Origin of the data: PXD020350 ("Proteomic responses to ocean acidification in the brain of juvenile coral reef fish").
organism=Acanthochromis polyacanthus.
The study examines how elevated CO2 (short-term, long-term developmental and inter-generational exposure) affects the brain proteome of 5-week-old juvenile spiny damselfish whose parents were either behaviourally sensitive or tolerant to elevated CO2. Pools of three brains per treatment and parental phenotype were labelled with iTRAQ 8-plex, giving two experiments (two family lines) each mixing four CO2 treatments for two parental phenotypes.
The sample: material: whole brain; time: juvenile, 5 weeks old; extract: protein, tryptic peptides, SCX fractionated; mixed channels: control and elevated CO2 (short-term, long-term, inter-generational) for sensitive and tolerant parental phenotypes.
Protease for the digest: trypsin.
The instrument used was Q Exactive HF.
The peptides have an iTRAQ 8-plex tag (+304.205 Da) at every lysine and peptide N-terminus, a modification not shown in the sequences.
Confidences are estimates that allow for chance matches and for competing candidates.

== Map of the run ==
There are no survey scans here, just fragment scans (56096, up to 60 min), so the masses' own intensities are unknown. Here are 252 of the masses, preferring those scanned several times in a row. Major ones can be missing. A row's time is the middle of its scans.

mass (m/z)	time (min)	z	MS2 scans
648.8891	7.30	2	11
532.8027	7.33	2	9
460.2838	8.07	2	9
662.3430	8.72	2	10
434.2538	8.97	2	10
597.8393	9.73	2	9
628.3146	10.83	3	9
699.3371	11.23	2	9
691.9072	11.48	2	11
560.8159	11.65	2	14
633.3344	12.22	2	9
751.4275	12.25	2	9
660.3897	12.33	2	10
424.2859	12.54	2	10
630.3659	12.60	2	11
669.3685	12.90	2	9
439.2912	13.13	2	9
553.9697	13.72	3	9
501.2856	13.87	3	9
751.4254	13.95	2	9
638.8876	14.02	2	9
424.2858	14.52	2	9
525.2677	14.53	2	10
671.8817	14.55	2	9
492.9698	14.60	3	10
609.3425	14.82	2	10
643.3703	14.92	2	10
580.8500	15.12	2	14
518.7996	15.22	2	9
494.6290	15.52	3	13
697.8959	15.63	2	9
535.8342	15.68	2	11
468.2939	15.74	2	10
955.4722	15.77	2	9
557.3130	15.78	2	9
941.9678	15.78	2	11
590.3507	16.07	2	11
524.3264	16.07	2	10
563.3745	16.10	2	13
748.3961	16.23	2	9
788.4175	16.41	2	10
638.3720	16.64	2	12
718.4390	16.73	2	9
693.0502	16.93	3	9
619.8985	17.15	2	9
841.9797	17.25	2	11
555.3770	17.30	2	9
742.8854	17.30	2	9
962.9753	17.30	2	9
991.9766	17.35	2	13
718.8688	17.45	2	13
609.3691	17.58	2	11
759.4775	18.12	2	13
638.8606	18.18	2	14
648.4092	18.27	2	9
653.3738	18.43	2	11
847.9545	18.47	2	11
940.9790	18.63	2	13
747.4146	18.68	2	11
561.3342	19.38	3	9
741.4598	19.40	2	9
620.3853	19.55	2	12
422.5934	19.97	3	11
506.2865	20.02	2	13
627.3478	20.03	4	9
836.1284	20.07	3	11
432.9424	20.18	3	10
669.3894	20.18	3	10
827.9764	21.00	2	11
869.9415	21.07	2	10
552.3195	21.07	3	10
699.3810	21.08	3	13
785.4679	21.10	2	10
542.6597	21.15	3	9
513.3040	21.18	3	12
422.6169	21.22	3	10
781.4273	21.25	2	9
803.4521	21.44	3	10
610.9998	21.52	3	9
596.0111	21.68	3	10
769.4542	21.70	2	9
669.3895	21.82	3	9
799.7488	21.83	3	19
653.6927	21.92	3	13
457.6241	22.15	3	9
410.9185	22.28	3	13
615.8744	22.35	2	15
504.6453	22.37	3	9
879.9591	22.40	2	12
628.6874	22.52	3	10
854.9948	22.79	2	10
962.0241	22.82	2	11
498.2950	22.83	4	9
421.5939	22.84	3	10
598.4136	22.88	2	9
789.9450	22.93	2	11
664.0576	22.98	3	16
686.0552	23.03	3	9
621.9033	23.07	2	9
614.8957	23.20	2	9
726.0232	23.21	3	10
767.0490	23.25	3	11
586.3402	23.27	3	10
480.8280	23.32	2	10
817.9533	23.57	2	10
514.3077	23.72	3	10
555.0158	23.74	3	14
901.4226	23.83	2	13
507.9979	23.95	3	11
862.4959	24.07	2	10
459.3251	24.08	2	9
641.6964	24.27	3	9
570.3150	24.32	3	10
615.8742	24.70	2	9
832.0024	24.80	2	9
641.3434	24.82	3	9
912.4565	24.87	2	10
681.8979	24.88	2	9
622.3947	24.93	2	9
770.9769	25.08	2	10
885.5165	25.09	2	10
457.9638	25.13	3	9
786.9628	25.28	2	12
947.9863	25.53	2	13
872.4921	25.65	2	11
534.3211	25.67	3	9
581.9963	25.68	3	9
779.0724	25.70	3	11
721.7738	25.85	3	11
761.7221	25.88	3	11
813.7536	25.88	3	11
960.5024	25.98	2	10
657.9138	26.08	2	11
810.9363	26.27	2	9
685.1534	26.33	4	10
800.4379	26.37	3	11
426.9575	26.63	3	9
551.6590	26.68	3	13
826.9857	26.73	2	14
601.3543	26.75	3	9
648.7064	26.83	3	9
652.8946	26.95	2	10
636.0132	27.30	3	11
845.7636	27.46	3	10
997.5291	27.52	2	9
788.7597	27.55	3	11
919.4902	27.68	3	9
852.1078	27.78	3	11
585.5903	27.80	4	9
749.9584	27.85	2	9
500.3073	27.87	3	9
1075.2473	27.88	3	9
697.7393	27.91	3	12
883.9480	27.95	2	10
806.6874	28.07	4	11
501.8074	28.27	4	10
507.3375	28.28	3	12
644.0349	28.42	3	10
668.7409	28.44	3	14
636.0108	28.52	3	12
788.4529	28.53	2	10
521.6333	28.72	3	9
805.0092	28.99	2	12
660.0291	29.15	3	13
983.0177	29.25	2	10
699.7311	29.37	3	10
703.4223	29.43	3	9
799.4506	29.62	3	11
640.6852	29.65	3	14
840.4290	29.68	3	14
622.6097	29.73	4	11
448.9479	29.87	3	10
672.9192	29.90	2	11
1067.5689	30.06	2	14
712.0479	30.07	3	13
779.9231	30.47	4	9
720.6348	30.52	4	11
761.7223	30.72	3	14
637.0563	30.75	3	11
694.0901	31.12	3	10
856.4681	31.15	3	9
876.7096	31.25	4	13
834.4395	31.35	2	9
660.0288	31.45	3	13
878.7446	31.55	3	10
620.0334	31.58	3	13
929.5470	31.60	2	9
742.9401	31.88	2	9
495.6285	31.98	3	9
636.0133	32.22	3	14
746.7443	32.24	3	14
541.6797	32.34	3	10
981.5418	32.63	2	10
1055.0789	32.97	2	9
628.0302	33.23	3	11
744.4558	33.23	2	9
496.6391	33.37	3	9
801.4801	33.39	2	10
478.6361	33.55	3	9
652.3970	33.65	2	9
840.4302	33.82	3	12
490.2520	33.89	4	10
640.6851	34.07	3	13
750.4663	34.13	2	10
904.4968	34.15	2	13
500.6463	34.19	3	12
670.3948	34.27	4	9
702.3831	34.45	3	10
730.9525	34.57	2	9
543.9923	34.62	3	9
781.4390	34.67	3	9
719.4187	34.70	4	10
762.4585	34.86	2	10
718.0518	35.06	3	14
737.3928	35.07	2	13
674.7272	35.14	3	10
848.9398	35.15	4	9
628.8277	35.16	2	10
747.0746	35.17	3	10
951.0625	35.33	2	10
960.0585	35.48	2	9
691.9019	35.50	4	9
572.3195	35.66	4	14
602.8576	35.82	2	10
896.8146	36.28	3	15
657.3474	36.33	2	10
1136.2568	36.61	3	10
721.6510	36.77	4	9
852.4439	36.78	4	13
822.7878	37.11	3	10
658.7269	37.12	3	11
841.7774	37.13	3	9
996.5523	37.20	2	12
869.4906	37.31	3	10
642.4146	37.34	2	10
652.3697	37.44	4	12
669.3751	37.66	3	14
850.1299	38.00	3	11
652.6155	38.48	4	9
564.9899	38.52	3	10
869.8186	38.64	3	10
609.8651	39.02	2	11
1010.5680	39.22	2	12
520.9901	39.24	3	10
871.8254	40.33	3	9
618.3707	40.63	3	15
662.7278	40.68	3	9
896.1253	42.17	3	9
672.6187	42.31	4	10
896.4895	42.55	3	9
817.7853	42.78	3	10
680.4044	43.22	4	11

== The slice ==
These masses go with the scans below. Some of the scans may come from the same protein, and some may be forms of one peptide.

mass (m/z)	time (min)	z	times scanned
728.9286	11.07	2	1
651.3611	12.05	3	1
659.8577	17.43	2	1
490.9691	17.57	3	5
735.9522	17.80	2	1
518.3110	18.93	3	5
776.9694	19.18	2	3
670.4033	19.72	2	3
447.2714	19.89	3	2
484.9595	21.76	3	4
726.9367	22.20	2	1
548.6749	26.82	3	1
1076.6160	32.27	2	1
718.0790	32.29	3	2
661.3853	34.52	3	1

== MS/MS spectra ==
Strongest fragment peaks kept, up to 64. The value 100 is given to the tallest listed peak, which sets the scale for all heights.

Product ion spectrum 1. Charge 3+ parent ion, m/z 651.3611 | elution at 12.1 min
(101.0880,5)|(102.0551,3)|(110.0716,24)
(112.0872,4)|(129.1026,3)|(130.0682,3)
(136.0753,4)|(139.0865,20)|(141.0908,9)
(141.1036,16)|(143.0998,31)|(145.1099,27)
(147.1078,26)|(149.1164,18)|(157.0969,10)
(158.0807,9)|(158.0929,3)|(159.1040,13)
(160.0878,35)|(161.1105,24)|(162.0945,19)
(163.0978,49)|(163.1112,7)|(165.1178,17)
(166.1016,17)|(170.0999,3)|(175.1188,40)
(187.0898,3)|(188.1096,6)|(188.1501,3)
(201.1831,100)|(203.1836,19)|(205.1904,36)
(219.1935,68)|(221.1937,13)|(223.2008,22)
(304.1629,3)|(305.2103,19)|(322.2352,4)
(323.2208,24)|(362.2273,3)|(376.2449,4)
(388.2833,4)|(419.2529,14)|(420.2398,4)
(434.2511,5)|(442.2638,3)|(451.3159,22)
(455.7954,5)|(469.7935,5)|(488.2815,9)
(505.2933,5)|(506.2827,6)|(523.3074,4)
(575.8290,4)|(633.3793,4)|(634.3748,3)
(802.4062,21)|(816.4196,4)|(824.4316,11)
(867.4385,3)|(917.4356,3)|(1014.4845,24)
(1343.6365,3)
Explained peaks: 175.1188: y1 | 304.1629: y2 | 488.2815: y4 | 802.4062: y7 | 917.4356: y8 | 1014.4845: y9 | 419.2529: b1 | 506.2827: b2 | 469.7935: b3++ | 575.8290: b5++ | 158.0929: y1-NH3 | 102.0551: imm(E) | 112.0872: imm(R-NH3) | 305.2103: tag ion
Best match: NSKPDANEALER [strong]

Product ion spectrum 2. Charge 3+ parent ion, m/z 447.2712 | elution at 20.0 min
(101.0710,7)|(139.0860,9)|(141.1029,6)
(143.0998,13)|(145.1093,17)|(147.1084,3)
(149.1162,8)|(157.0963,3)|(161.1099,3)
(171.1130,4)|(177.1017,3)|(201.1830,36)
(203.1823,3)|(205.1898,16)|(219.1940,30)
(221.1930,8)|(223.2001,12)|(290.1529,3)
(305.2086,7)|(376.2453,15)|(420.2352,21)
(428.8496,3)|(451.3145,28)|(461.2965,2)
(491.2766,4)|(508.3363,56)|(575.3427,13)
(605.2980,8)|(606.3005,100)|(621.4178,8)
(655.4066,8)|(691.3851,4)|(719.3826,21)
Explained peaks: 451.3145: y1 | 508.3363: y2 | 621.4178: y3 | 420.2352: b1 | 491.2766: b2 | 606.3005: b3 | 719.3826: b4 | 691.3851: a4 | 171.1130: int LG | 305.2086: tag ion
Best match: DADILGK [very strong]

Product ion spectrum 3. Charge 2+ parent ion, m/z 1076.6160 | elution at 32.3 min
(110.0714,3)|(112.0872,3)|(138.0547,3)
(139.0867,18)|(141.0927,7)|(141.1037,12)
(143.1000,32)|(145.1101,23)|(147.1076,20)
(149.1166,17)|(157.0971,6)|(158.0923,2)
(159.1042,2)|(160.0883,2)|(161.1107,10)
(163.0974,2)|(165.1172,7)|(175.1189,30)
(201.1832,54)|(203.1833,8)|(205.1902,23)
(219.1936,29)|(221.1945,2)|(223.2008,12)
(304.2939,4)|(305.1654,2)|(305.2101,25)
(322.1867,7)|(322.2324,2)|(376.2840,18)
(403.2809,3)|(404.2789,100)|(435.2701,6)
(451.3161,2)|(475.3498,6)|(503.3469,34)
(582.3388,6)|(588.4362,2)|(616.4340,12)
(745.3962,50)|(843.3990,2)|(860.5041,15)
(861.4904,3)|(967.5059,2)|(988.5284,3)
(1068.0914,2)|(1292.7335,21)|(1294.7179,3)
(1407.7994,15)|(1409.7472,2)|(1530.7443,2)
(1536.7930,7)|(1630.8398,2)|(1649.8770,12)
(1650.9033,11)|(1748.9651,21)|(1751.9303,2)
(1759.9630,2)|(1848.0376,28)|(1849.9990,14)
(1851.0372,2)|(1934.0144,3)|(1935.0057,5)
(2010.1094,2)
Explained peaks: 175.1189: y1 | 322.1867: y2 | 435.2701: y3 | 582.3388: y4 | 745.3962: y5 | 1292.7335: y7 | 1536.7930: y9 | 1649.8770: y10 | 1748.9651: y11 | 404.2789: b1 | 503.3469: b2 | 616.4340: b3 | 860.5041: b5 | 158.0923: y1-NH3 | 305.1654: y2-NH3 | 843.3990: y6-NH3 | 376.2840: a1 | 475.3498: a2 | 588.4362: a3 | 1068.0914: parent-NH3++ | 112.0872: imm(R-NH3) | 305.2101: tag ion
Best match: VVLEDKDYFLFR [very strong]

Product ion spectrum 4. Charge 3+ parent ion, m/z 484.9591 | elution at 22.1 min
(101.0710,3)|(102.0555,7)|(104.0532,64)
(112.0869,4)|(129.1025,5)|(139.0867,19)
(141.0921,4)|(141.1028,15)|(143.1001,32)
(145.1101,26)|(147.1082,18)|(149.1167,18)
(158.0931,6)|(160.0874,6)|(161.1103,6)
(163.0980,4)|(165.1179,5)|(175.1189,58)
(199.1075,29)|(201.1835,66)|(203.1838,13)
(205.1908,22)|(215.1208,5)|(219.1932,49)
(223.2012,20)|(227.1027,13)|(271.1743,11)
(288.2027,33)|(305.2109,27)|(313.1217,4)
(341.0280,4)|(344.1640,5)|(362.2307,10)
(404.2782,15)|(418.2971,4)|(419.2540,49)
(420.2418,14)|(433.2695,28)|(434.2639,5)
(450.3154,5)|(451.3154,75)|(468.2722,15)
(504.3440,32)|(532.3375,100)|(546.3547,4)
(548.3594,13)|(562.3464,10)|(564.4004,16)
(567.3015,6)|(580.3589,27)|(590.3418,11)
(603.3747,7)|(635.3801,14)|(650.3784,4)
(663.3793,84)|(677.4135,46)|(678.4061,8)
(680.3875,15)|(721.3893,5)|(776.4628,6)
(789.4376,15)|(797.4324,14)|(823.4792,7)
Explained peaks: 451.3154: y1 | 580.3589: y2 | 677.4135: y3 | 362.2307: b1 | 419.2540: b2 | 532.3375: b3 | 663.3793: b4 | 776.4628: b5 | 562.3464: y2-H2O | 504.3440: a3 | 635.3801: a4 | 102.0555: imm(E) | 104.0532: imm(M) | 305.2109: tag ion
Best match: GGIMLPEK [very strong]

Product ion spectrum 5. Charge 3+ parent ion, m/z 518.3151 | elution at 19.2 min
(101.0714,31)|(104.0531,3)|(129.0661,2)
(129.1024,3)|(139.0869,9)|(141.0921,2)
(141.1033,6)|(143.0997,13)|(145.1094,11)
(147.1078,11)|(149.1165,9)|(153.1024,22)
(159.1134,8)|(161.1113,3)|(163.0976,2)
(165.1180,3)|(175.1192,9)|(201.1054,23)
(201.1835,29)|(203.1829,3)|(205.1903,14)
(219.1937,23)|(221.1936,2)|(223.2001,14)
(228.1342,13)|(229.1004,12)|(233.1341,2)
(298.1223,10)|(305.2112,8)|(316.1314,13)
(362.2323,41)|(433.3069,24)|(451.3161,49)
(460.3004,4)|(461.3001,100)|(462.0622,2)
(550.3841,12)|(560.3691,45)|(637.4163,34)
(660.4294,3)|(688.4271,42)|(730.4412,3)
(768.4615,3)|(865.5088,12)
Explained peaks: 451.3161: y1 | 550.3841: y2 | 637.4163: y3 | 768.4615: y4 | 865.5088: y5 | 362.2323: b1 | 461.3001: b2 | 560.3691: b3 | 688.4271: b4 | 433.3069: a2 | 660.4294: a4 | 201.1054: int PM-CO | 228.1342: int VQ | 229.1004: int PM | 298.1223: int PMS-H2O | 316.1314: int PMS | 101.0714: imm(Q) | 104.0531: imm(M) | 305.2112: tag ion
Best match: GVVQPMSVK [very strong]

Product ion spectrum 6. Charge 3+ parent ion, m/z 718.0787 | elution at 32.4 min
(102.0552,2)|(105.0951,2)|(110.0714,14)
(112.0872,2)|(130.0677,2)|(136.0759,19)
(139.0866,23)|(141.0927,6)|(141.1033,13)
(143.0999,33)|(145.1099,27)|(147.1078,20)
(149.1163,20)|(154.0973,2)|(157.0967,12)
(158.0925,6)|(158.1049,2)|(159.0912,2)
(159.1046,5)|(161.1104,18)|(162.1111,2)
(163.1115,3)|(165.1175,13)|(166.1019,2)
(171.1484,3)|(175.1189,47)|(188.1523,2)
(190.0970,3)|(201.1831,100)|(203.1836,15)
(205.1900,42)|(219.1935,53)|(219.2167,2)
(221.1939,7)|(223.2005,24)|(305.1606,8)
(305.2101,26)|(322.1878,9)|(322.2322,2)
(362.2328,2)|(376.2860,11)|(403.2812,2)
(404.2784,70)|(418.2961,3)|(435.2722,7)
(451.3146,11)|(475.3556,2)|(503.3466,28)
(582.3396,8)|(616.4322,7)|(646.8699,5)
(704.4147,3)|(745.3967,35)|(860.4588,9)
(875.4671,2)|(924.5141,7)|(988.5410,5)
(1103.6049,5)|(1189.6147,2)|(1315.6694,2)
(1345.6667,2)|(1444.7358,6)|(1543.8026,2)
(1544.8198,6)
The same neutral mass as scan 3, in a different charge state and at about the same time. Shared peaks include scan 3's b1, b2, b3, y1, y2, y3, y4 and y5.
Explained peaks: 175.1189: y1 | 322.1878: y2 | 435.2722: y3 | 582.3396: y4 | 745.3967: y5 | 646.8699: y7++ | 404.2784: b1 | 503.3466: b2 | 616.4322: b3 | 704.4147: b7++ | 158.0925: y1-NH3 | 305.1606: y2-NH3 | 376.2860: a1 | 475.3556: a2 | 102.0552: imm(E) | 112.0872: imm(R-NH3) | 136.0759: imm(Y) | 305.2101: tag ion
Best match: VVLEDKDYFLFR [very strong]

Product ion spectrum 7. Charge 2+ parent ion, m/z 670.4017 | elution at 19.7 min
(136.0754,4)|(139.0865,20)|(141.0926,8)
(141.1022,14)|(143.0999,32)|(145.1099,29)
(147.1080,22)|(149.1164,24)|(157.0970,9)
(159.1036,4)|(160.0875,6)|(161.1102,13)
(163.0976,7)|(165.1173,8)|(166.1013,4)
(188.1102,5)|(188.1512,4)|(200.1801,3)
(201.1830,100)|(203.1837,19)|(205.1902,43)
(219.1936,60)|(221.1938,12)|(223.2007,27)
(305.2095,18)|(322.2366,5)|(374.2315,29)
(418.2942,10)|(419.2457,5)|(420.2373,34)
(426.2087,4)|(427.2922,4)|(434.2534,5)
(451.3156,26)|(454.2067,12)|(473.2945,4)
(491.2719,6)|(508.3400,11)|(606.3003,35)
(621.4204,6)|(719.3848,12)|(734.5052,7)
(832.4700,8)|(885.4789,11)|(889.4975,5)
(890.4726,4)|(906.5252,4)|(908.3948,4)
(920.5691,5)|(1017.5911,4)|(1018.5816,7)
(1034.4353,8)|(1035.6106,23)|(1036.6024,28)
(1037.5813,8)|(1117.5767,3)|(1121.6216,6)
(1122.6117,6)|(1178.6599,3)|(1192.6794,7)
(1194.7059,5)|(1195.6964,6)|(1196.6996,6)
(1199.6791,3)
The same neutral mass as scan 2, in a different charge state and at about the same time. Recurring here: scan 2's b1, b2, b3, b4, y1, y2 and y3.
Explained peaks: 451.3156: y1 | 508.3400: y2 | 621.4204: y3 | 734.5052: y4 | 920.5691: y6 | 420.2373: b1 | 491.2719: b2 | 606.3003: b3 | 719.3848: b4 | 832.4700: b5 | 889.4975: b6 | 305.2095: tag ion
Best match: DADILGK [very strong]

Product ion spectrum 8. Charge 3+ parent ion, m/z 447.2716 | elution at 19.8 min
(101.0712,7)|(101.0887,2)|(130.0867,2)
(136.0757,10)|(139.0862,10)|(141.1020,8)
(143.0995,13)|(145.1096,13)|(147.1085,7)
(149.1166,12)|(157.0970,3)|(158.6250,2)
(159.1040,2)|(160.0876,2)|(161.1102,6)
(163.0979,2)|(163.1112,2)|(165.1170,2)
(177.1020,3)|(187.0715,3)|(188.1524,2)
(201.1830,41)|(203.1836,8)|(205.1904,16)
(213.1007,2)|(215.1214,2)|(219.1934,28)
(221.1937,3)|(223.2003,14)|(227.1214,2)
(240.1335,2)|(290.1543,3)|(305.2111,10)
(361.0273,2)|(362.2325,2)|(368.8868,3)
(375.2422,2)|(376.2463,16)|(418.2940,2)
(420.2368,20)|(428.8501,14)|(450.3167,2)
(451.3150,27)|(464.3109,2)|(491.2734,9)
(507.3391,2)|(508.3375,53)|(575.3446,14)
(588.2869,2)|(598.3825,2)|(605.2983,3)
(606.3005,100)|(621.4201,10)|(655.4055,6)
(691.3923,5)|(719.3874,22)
The same precursor as scan 2 and at about the same time. Shared peaks include that scan's b1, b2, b3, b4, y1, y2 and y3.
Explained peaks: 451.3150: y1 | 508.3375: y2 | 621.4201: y3 | 420.2368: b1 | 491.2734: b2 | 606.3005: b3 | 719.3874: b4 | 588.2869: b3-H2O | 691.3923: a4 | 187.0715: int AD | 305.2111: tag ion
Best match: DADILGK [very strong]

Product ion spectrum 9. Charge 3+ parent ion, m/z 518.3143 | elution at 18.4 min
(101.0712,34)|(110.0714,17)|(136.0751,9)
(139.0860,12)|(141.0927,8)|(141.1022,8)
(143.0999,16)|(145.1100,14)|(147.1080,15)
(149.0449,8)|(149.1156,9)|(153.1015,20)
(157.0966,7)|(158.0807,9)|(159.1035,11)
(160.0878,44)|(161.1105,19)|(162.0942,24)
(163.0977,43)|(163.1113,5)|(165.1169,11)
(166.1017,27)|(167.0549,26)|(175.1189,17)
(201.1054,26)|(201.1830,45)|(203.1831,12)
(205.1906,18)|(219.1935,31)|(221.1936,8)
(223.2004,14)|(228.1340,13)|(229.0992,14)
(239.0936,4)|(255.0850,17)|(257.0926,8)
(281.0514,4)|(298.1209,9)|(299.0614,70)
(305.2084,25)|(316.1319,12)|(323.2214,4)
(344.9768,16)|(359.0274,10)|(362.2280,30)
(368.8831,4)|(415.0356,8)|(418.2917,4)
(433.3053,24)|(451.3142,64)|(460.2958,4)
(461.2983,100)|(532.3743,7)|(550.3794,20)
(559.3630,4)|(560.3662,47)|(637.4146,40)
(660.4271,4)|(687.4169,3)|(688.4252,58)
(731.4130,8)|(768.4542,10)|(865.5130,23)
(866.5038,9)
The same precursor as scan 5. The peaks in common include that scan's b2, b3, b4, y1, y2, y3, y4 and y5.
Explained peaks: 451.3142: y1 | 550.3794: y2 | 637.4146: y3 | 768.4542: y4 | 865.5130: y5 | 362.2280: b1 | 461.2983: b2 | 560.3662: b3 | 688.4252: b4 | 433.3053: a2 | 532.3743: a3 | 660.4271: a4 | 298.1209: int PMS-H2O | 316.1319: int PMS | 101.0712: imm(Q) | 305.2084: tag ion
Best match: GVVQPMSVK [very strong]

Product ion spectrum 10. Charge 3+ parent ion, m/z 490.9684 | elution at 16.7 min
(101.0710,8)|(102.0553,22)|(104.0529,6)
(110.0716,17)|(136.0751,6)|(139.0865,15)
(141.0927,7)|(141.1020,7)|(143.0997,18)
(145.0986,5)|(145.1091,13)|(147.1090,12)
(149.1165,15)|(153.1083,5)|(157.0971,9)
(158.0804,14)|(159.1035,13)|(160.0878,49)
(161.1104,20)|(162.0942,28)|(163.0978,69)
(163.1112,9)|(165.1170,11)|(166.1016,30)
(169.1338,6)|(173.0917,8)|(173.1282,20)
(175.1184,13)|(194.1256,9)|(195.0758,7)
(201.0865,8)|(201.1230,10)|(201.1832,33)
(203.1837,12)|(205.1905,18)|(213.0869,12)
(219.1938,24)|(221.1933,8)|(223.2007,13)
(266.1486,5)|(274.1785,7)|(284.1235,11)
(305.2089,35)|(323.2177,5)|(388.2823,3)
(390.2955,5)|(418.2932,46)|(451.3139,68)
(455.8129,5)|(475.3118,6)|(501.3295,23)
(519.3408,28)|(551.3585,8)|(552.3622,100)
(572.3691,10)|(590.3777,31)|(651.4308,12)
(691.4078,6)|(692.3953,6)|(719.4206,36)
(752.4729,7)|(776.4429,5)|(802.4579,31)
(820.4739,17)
Explained peaks: 451.3139: y1 | 552.3622: y2 | 651.4308: y3 | 752.4729: y4 | 418.2932: b1 | 519.3408: b2 | 590.3777: b3 | 719.4206: b4 | 820.4739: b5 | 501.3295: b2-H2O | 572.3691: b3-H2O | 802.4579: b5-H2O | 390.2955: a1 | 102.0553: imm(E) | 305.2089: tag ion
Best match: LTAETVTK [very strong]

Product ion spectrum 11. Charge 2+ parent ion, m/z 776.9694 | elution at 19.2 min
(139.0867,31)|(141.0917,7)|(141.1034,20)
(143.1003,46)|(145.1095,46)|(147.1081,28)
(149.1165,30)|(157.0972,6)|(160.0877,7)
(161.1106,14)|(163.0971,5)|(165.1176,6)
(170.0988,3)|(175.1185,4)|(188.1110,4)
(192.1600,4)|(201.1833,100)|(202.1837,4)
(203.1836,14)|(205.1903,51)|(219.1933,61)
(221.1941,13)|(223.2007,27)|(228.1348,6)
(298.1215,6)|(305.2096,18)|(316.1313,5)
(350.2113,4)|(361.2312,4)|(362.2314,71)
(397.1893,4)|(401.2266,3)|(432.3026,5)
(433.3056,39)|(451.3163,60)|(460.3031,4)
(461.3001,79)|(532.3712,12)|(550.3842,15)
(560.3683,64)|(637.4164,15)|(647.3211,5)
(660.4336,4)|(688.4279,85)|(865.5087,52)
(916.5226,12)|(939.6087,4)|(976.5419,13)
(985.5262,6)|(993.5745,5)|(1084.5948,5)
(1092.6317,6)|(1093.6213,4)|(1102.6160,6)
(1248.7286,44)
Same neutral mass as scan 5, at another charge and at about the same time. Shared peaks include that scan's b1, b2, b3, b4, y1, y2, y3 and y5.
Explained peaks: 451.3163: y1 | 550.3842: y2 | 637.4164: y3 | 865.5087: y5 | 993.5745: y6 | 1092.6317: y7 | 362.2314: b1 | 461.3001: b2 | 560.3683: b3 | 688.4279: b4 | 916.5226: b6 | 1102.6160: b8 | 976.5419: y6-NH3 | 433.3056: a2 | 532.3712: a3 | 660.4336: a4 | 228.1348: int VQ | 298.1215: int PMS-H2O | 316.1313: int PMS | 305.2096: tag ion
Best match: GVVQPMSVK [very strong]

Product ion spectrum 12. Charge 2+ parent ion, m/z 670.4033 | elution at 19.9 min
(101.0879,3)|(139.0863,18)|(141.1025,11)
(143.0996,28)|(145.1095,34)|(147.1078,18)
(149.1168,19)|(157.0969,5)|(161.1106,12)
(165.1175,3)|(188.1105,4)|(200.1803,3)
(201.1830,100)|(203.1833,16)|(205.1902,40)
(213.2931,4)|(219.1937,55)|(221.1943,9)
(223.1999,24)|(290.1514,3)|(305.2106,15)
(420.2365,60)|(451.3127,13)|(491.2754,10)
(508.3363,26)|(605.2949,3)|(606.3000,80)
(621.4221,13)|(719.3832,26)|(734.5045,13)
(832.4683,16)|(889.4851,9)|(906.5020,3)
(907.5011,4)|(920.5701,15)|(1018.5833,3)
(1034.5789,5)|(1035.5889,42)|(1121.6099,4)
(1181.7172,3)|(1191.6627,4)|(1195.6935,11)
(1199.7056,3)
Same neutral mass as scan 2, at another charge and at about the same time. Shared peaks include that scan's b1, b2, b3, b4, y1, y2 and y3.
Explained peaks: 451.3127: y1 | 508.3363: y2 | 621.4221: y3 | 734.5045: y4 | 920.5701: y6 | 420.2365: b1 | 491.2754: b2 | 606.3000: b3 | 719.3832: b4 | 832.4683: b5 | 889.4851: b6 | 305.2106: tag ion
Best match: DADILGK [very strong]

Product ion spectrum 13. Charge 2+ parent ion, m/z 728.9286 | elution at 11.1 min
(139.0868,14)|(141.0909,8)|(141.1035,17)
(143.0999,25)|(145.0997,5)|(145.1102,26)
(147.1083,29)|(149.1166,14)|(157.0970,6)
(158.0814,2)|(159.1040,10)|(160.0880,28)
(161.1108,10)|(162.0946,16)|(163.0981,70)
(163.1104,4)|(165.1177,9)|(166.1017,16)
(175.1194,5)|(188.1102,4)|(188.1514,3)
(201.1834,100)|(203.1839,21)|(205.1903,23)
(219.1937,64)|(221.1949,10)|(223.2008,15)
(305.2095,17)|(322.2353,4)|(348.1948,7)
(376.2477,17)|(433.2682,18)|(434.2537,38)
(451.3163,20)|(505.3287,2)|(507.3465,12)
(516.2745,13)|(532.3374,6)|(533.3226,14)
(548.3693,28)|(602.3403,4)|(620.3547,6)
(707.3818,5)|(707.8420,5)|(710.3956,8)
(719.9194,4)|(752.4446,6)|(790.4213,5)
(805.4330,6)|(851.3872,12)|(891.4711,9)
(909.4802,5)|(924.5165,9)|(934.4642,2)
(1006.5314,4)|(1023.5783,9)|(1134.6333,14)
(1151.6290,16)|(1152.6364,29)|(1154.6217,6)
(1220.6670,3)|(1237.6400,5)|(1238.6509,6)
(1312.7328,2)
Explained peaks: no assignments
Best match: unknown

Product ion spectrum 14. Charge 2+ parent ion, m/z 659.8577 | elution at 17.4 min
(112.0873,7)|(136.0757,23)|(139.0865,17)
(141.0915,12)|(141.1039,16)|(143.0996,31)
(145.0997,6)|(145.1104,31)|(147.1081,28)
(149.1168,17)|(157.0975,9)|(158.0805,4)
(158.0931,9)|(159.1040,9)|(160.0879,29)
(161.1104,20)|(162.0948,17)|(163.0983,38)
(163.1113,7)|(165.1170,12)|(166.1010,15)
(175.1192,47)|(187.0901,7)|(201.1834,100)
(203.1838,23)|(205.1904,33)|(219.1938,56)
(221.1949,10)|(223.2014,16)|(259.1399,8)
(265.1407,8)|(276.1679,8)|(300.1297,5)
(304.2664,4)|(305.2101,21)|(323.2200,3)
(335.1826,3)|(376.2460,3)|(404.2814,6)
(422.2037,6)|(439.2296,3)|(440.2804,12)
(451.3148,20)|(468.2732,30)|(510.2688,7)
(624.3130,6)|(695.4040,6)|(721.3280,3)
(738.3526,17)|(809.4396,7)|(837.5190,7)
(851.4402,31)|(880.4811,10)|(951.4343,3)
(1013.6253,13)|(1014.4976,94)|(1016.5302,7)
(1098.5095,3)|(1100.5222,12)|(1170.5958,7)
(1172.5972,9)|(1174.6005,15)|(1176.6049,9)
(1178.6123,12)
Explained peaks: 175.1192: y1 | 276.1679: y2 | 439.2296: y3 | 510.2688: y4 | 624.3130: y5 | 738.3526: y6 | 851.4402: y7 | 468.2732: b1 | 695.4040: b3 | 809.4396: b4 | 880.4811: b5 | 158.0931: y1-NH3 | 259.1399: y2-NH3 | 422.2037: y3-NH3 | 721.3280: y6-NH3 | 440.2804: a1 | 300.1297: int NNA | 112.0873: imm(R-NH3) | 136.0757: imm(Y)
Best match: YLNNAYTR [very strong]

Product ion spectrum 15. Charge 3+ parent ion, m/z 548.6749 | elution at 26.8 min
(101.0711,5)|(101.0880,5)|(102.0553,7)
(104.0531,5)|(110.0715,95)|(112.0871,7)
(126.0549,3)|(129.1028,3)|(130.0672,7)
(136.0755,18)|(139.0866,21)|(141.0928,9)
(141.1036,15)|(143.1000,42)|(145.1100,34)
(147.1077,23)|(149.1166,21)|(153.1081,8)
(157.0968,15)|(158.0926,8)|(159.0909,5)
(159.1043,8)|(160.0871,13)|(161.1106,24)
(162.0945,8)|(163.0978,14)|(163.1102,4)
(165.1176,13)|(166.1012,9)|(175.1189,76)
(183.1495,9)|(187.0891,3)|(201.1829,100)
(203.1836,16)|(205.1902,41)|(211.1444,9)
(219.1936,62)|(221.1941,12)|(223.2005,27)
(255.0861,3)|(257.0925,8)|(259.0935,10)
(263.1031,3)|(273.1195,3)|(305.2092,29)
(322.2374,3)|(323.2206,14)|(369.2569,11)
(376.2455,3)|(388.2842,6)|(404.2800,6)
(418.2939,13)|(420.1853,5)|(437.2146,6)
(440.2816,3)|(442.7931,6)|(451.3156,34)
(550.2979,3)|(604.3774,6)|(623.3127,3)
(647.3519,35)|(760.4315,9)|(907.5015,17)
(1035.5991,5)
Explained peaks: 175.1189: y1 | 437.2146: y3 | 550.2979: y4 | 647.3519: y5 | 760.4315: y6 | 907.5015: y7 | 369.2569: b1++ | 442.7931: b2++ | 158.0926: y1-NH3 | 273.1195: y2-NH3 | 420.1853: y3-NH3 | 112.0871: imm(R-NH3)
Best match: KFLPLFDR [very strong]

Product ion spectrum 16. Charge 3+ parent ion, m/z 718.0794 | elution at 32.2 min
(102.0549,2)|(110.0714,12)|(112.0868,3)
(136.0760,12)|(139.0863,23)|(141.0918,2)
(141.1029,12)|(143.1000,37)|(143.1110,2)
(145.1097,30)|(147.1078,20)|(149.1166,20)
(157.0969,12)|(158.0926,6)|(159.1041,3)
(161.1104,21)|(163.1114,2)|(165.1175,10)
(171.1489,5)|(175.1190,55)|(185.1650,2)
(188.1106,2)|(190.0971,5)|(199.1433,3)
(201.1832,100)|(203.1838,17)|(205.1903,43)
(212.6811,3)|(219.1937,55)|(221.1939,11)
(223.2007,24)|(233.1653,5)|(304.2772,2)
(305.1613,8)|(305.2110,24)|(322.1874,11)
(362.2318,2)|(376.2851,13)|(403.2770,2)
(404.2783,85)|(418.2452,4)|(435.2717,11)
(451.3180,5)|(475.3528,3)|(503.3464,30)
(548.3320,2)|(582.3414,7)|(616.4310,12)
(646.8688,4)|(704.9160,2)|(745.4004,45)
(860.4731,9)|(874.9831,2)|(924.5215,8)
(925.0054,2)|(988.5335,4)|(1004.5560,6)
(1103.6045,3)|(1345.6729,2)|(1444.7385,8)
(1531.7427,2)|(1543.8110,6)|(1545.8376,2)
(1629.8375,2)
The same neutral mass as scan 3, at another charge and at about the same time. Shared peaks include scan 3's b1, b2, b3, y1, y2, y3, y4 and y5.
Explained peaks: 175.1190: y1 | 322.1874: y2 | 435.2717: y3 | 582.3414: y4 | 745.4004: y5 | 646.8688: y7++ | 874.9831: y11++ | 404.2783: b1 | 503.3464: b2 | 616.4310: b3 | 158.0926: y1-NH3 | 305.1613: y2-NH3 | 418.2452: y3-NH3 | 376.2851: a1 | 475.3528: a2 | 102.0549: imm(E) | 112.0868: imm(R-NH3) | 136.0760: imm(Y) | 305.2110: tag ion
Best match: VVLEDKDYFLFR [very strong]

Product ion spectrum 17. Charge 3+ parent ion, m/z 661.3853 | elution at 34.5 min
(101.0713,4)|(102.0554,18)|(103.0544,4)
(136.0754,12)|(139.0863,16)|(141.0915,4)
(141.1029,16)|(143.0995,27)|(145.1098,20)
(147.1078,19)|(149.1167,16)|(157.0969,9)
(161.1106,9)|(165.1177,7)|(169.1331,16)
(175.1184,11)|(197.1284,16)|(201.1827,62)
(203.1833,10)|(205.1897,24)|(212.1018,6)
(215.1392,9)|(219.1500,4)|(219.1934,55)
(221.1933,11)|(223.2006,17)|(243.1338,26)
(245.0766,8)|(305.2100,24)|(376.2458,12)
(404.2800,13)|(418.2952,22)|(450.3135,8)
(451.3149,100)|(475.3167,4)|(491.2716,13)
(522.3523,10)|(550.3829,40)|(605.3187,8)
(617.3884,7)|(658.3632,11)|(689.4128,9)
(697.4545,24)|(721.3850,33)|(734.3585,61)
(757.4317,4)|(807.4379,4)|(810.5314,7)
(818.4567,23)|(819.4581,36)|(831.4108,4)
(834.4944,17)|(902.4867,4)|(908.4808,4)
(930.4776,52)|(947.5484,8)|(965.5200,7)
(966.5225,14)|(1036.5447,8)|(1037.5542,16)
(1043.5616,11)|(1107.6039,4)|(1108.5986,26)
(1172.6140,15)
Explained peaks: 451.3149: y1 | 550.3829: y2 | 697.4545: y3 | 810.5314: y4 | 689.4128: y9++ | 376.2458: b1 | 491.2716: b2 | 605.3187: b3 | 734.3585: b4 | 831.4108: b5 | 930.4776: b6 | 1043.5616: b7 | 1172.6140: b8 | 902.4867: a6 | 102.0554: imm(E) | 305.2100: tag ion
Best match: ADNEPVIELFVK [very strong]

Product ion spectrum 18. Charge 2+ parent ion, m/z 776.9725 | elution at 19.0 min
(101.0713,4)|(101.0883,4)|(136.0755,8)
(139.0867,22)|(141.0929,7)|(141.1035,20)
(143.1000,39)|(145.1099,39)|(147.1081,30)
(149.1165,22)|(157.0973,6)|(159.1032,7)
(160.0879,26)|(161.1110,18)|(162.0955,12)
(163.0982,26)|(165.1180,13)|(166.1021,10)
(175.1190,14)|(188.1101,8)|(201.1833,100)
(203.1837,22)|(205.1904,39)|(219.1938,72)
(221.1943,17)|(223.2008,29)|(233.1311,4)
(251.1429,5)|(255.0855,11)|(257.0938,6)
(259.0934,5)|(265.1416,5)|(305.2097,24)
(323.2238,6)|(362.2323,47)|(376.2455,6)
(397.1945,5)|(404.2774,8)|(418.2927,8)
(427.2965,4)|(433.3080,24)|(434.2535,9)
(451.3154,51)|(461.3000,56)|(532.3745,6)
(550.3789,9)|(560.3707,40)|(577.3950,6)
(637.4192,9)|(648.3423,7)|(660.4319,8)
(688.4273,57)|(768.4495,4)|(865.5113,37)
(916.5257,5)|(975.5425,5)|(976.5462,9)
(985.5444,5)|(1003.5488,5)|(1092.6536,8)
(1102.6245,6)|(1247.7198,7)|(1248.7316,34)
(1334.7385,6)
Same precursor as scan 11 and at about the same time. Recurring here: scan 11's b4, b6, b8, y1, y2, y3, y5 and y7.
Explained peaks: 451.3154: y1 | 550.3789: y2 | 637.4192: y3 | 768.4495: y4 | 865.5113: y5 | 1092.6536: y7 | 362.2323: b1 | 461.3000: b2 | 560.3707: b3 | 688.4273: b4 | 916.5257: b6 | 1003.5488: b7 | 1102.6245: b8 | 975.5425: y6-H2O | 976.5462: y6-NH3 | 985.5444: b7-H2O | 433.3080: a2 | 532.3745: a3 | 660.4319: a4 | 101.0713: imm(Q) | 305.2097: tag ion
Best match: GVVQPMSVK [very strong]

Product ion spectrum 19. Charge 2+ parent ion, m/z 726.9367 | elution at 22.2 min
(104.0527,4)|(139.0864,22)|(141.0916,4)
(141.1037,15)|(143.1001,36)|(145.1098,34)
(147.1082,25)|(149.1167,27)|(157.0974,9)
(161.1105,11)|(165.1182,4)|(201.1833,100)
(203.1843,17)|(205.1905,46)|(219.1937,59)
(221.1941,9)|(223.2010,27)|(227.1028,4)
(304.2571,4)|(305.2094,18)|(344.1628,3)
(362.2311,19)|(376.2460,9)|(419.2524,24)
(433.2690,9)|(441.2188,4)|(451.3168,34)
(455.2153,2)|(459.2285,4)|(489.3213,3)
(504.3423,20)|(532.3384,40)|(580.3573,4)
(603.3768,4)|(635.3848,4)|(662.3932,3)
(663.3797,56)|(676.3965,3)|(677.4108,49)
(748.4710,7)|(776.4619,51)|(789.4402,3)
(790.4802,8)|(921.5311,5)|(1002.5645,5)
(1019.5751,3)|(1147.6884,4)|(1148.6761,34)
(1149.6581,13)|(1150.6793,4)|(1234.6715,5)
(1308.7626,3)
The same neutral mass as scan 4, at another charge and at about the same time. The peaks in common include scan 4's b1, b2, b3, b4, b5, y1, y2 and y3.
Explained peaks: 451.3168: y1 | 580.3573: y2 | 677.4108: y3 | 921.5311: y5 | 362.2311: b1 | 419.2524: b2 | 532.3384: b3 | 663.3797: b4 | 776.4619: b5 | 1002.5645: b7 | 504.3423: a3 | 635.3848: a4 | 748.4710: a5 | 104.0527: imm(M) | 305.2094: tag ion
Best match: GGIMLPEK [very strong]

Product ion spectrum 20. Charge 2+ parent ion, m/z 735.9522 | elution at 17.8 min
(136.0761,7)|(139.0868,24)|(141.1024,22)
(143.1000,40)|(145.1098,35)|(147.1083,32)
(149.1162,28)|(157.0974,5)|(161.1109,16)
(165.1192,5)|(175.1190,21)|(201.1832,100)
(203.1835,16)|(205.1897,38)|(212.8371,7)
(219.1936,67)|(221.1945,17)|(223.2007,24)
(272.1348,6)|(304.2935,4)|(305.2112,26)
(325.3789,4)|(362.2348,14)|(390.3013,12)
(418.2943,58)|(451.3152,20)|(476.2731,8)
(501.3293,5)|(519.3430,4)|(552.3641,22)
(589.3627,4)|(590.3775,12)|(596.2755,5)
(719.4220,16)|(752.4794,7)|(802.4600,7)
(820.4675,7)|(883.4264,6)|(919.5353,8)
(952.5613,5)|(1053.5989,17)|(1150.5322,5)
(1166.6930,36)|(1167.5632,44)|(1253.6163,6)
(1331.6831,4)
The same neutral mass as scan 10, in a different charge state. Recurring here: that scan's b1, b2, b3, b4, b5, y1, y2 and y4.
Explained peaks: 451.3152: y1 | 552.3641: y2 | 752.4794: y4 | 952.5613: y6 | 1053.5989: y7 | 418.2943: b1 | 519.3430: b2 | 590.3775: b3 | 719.4220: b4 | 820.4675: b5 | 919.5353: b6 | 501.3293: b2-H2O | 802.4600: b5-H2O | 390.3013: a1 | 305.2112: tag ion
Best match: LTAETVTK [very strong]

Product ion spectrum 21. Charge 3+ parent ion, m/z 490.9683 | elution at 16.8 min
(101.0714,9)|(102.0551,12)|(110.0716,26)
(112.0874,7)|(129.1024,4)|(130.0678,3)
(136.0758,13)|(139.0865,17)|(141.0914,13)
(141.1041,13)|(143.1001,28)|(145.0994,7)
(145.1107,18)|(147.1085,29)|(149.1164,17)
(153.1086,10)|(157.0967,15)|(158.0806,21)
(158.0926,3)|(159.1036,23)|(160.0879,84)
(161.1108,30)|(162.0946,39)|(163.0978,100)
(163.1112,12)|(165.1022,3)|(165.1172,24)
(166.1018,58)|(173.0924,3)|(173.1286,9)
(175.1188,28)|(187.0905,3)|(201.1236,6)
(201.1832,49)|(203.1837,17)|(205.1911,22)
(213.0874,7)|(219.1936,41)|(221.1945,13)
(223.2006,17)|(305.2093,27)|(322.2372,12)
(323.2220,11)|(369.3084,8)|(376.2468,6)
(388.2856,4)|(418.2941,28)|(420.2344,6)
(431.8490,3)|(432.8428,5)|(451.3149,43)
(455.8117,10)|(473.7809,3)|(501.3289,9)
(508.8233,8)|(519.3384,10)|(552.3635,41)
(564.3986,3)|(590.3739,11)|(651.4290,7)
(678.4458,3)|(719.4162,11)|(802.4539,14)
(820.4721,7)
The same precursor as scan 10 and at about the same time. Recurring here: scan 10's b1, b2, b3, b4, b5, y1, y2 and y3.
Explained peaks: 451.3149: y1 | 552.3635: y2 | 651.4290: y3 | 418.2941: b1 | 519.3384: b2 | 590.3739: b3 | 719.4162: b4 | 820.4721: b5 | 501.3289: b2-H2O | 802.4539: b5-H2O | 102.0551: imm(E) | 305.2093: tag ion
Best match: LTAETVTK [very strong]

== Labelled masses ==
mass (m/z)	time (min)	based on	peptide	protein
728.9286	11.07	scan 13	not assigned	-
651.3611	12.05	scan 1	NSKPDANEALER	Chloride intracellular channel protein (A0A3Q1FWU0)
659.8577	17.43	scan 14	YLNNAYTR	Chloride intracellular channel protein (A0A3Q1FWU0)
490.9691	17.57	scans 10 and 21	LTAETVTK	10 kDa heat shock protein, mitochondrial (A0A3Q1GLG1)
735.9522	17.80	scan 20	LTAETVTK	10 kDa heat shock protein, mitochondrial (A0A3Q1GLG1)
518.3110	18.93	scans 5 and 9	GVVQPMSVK	10 kDa heat shock protein, mitochondrial (A0A3Q1GLG1)
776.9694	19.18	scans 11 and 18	GVVQPMSVK	10 kDa heat shock protein, mitochondrial (A0A3Q1GLG1)
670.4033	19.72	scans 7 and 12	DADILGK	10 kDa heat shock protein, mitochondrial (A0A3Q1GLG1)
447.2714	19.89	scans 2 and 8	DADILGK	10 kDa heat shock protein, mitochondrial (A0A3Q1GLG1)
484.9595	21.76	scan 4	GGIMLPEK	10 kDa heat shock protein, mitochondrial (A0A3Q1GLG1)
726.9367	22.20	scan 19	GGIMLPEK	10 kDa heat shock protein, mitochondrial (A0A3Q1GLG1)
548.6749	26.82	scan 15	KFLPLFDR	10 kDa heat shock protein, mitochondrial (A0A3Q1GLG1)
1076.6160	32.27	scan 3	VVLEDKDYFLFR	10 kDa heat shock protein, mitochondrial (A0A3Q1GLG1)
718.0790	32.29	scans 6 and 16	VVLEDKDYFLFR	10 kDa heat shock protein, mitochondrial (A0A3Q1GLG1)
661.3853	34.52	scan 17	ADNEPVIELFVK	Chloride intracellular channel protein (A0A3Q1FWU0)

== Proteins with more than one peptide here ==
- Scans 1, 14 and 17: 3 peptides of Chloride intracellular channel protein (A0A3Q1FWU0). These scans cover residues 12-23, 130-141 and 219-226 of its 252 residues.
- Scans 2, 3, 4, 5, 6, 7, 8, 9, 10, 11, 12, 15, 16, 18, 19, 20 and 21: 6 peptides of 10 kDa heat shock protein, mitochondrial (A0A3Q1GLG1). These scans cover residues 24-31, 37-52, 74-82 and 97-115 of its 118 residues.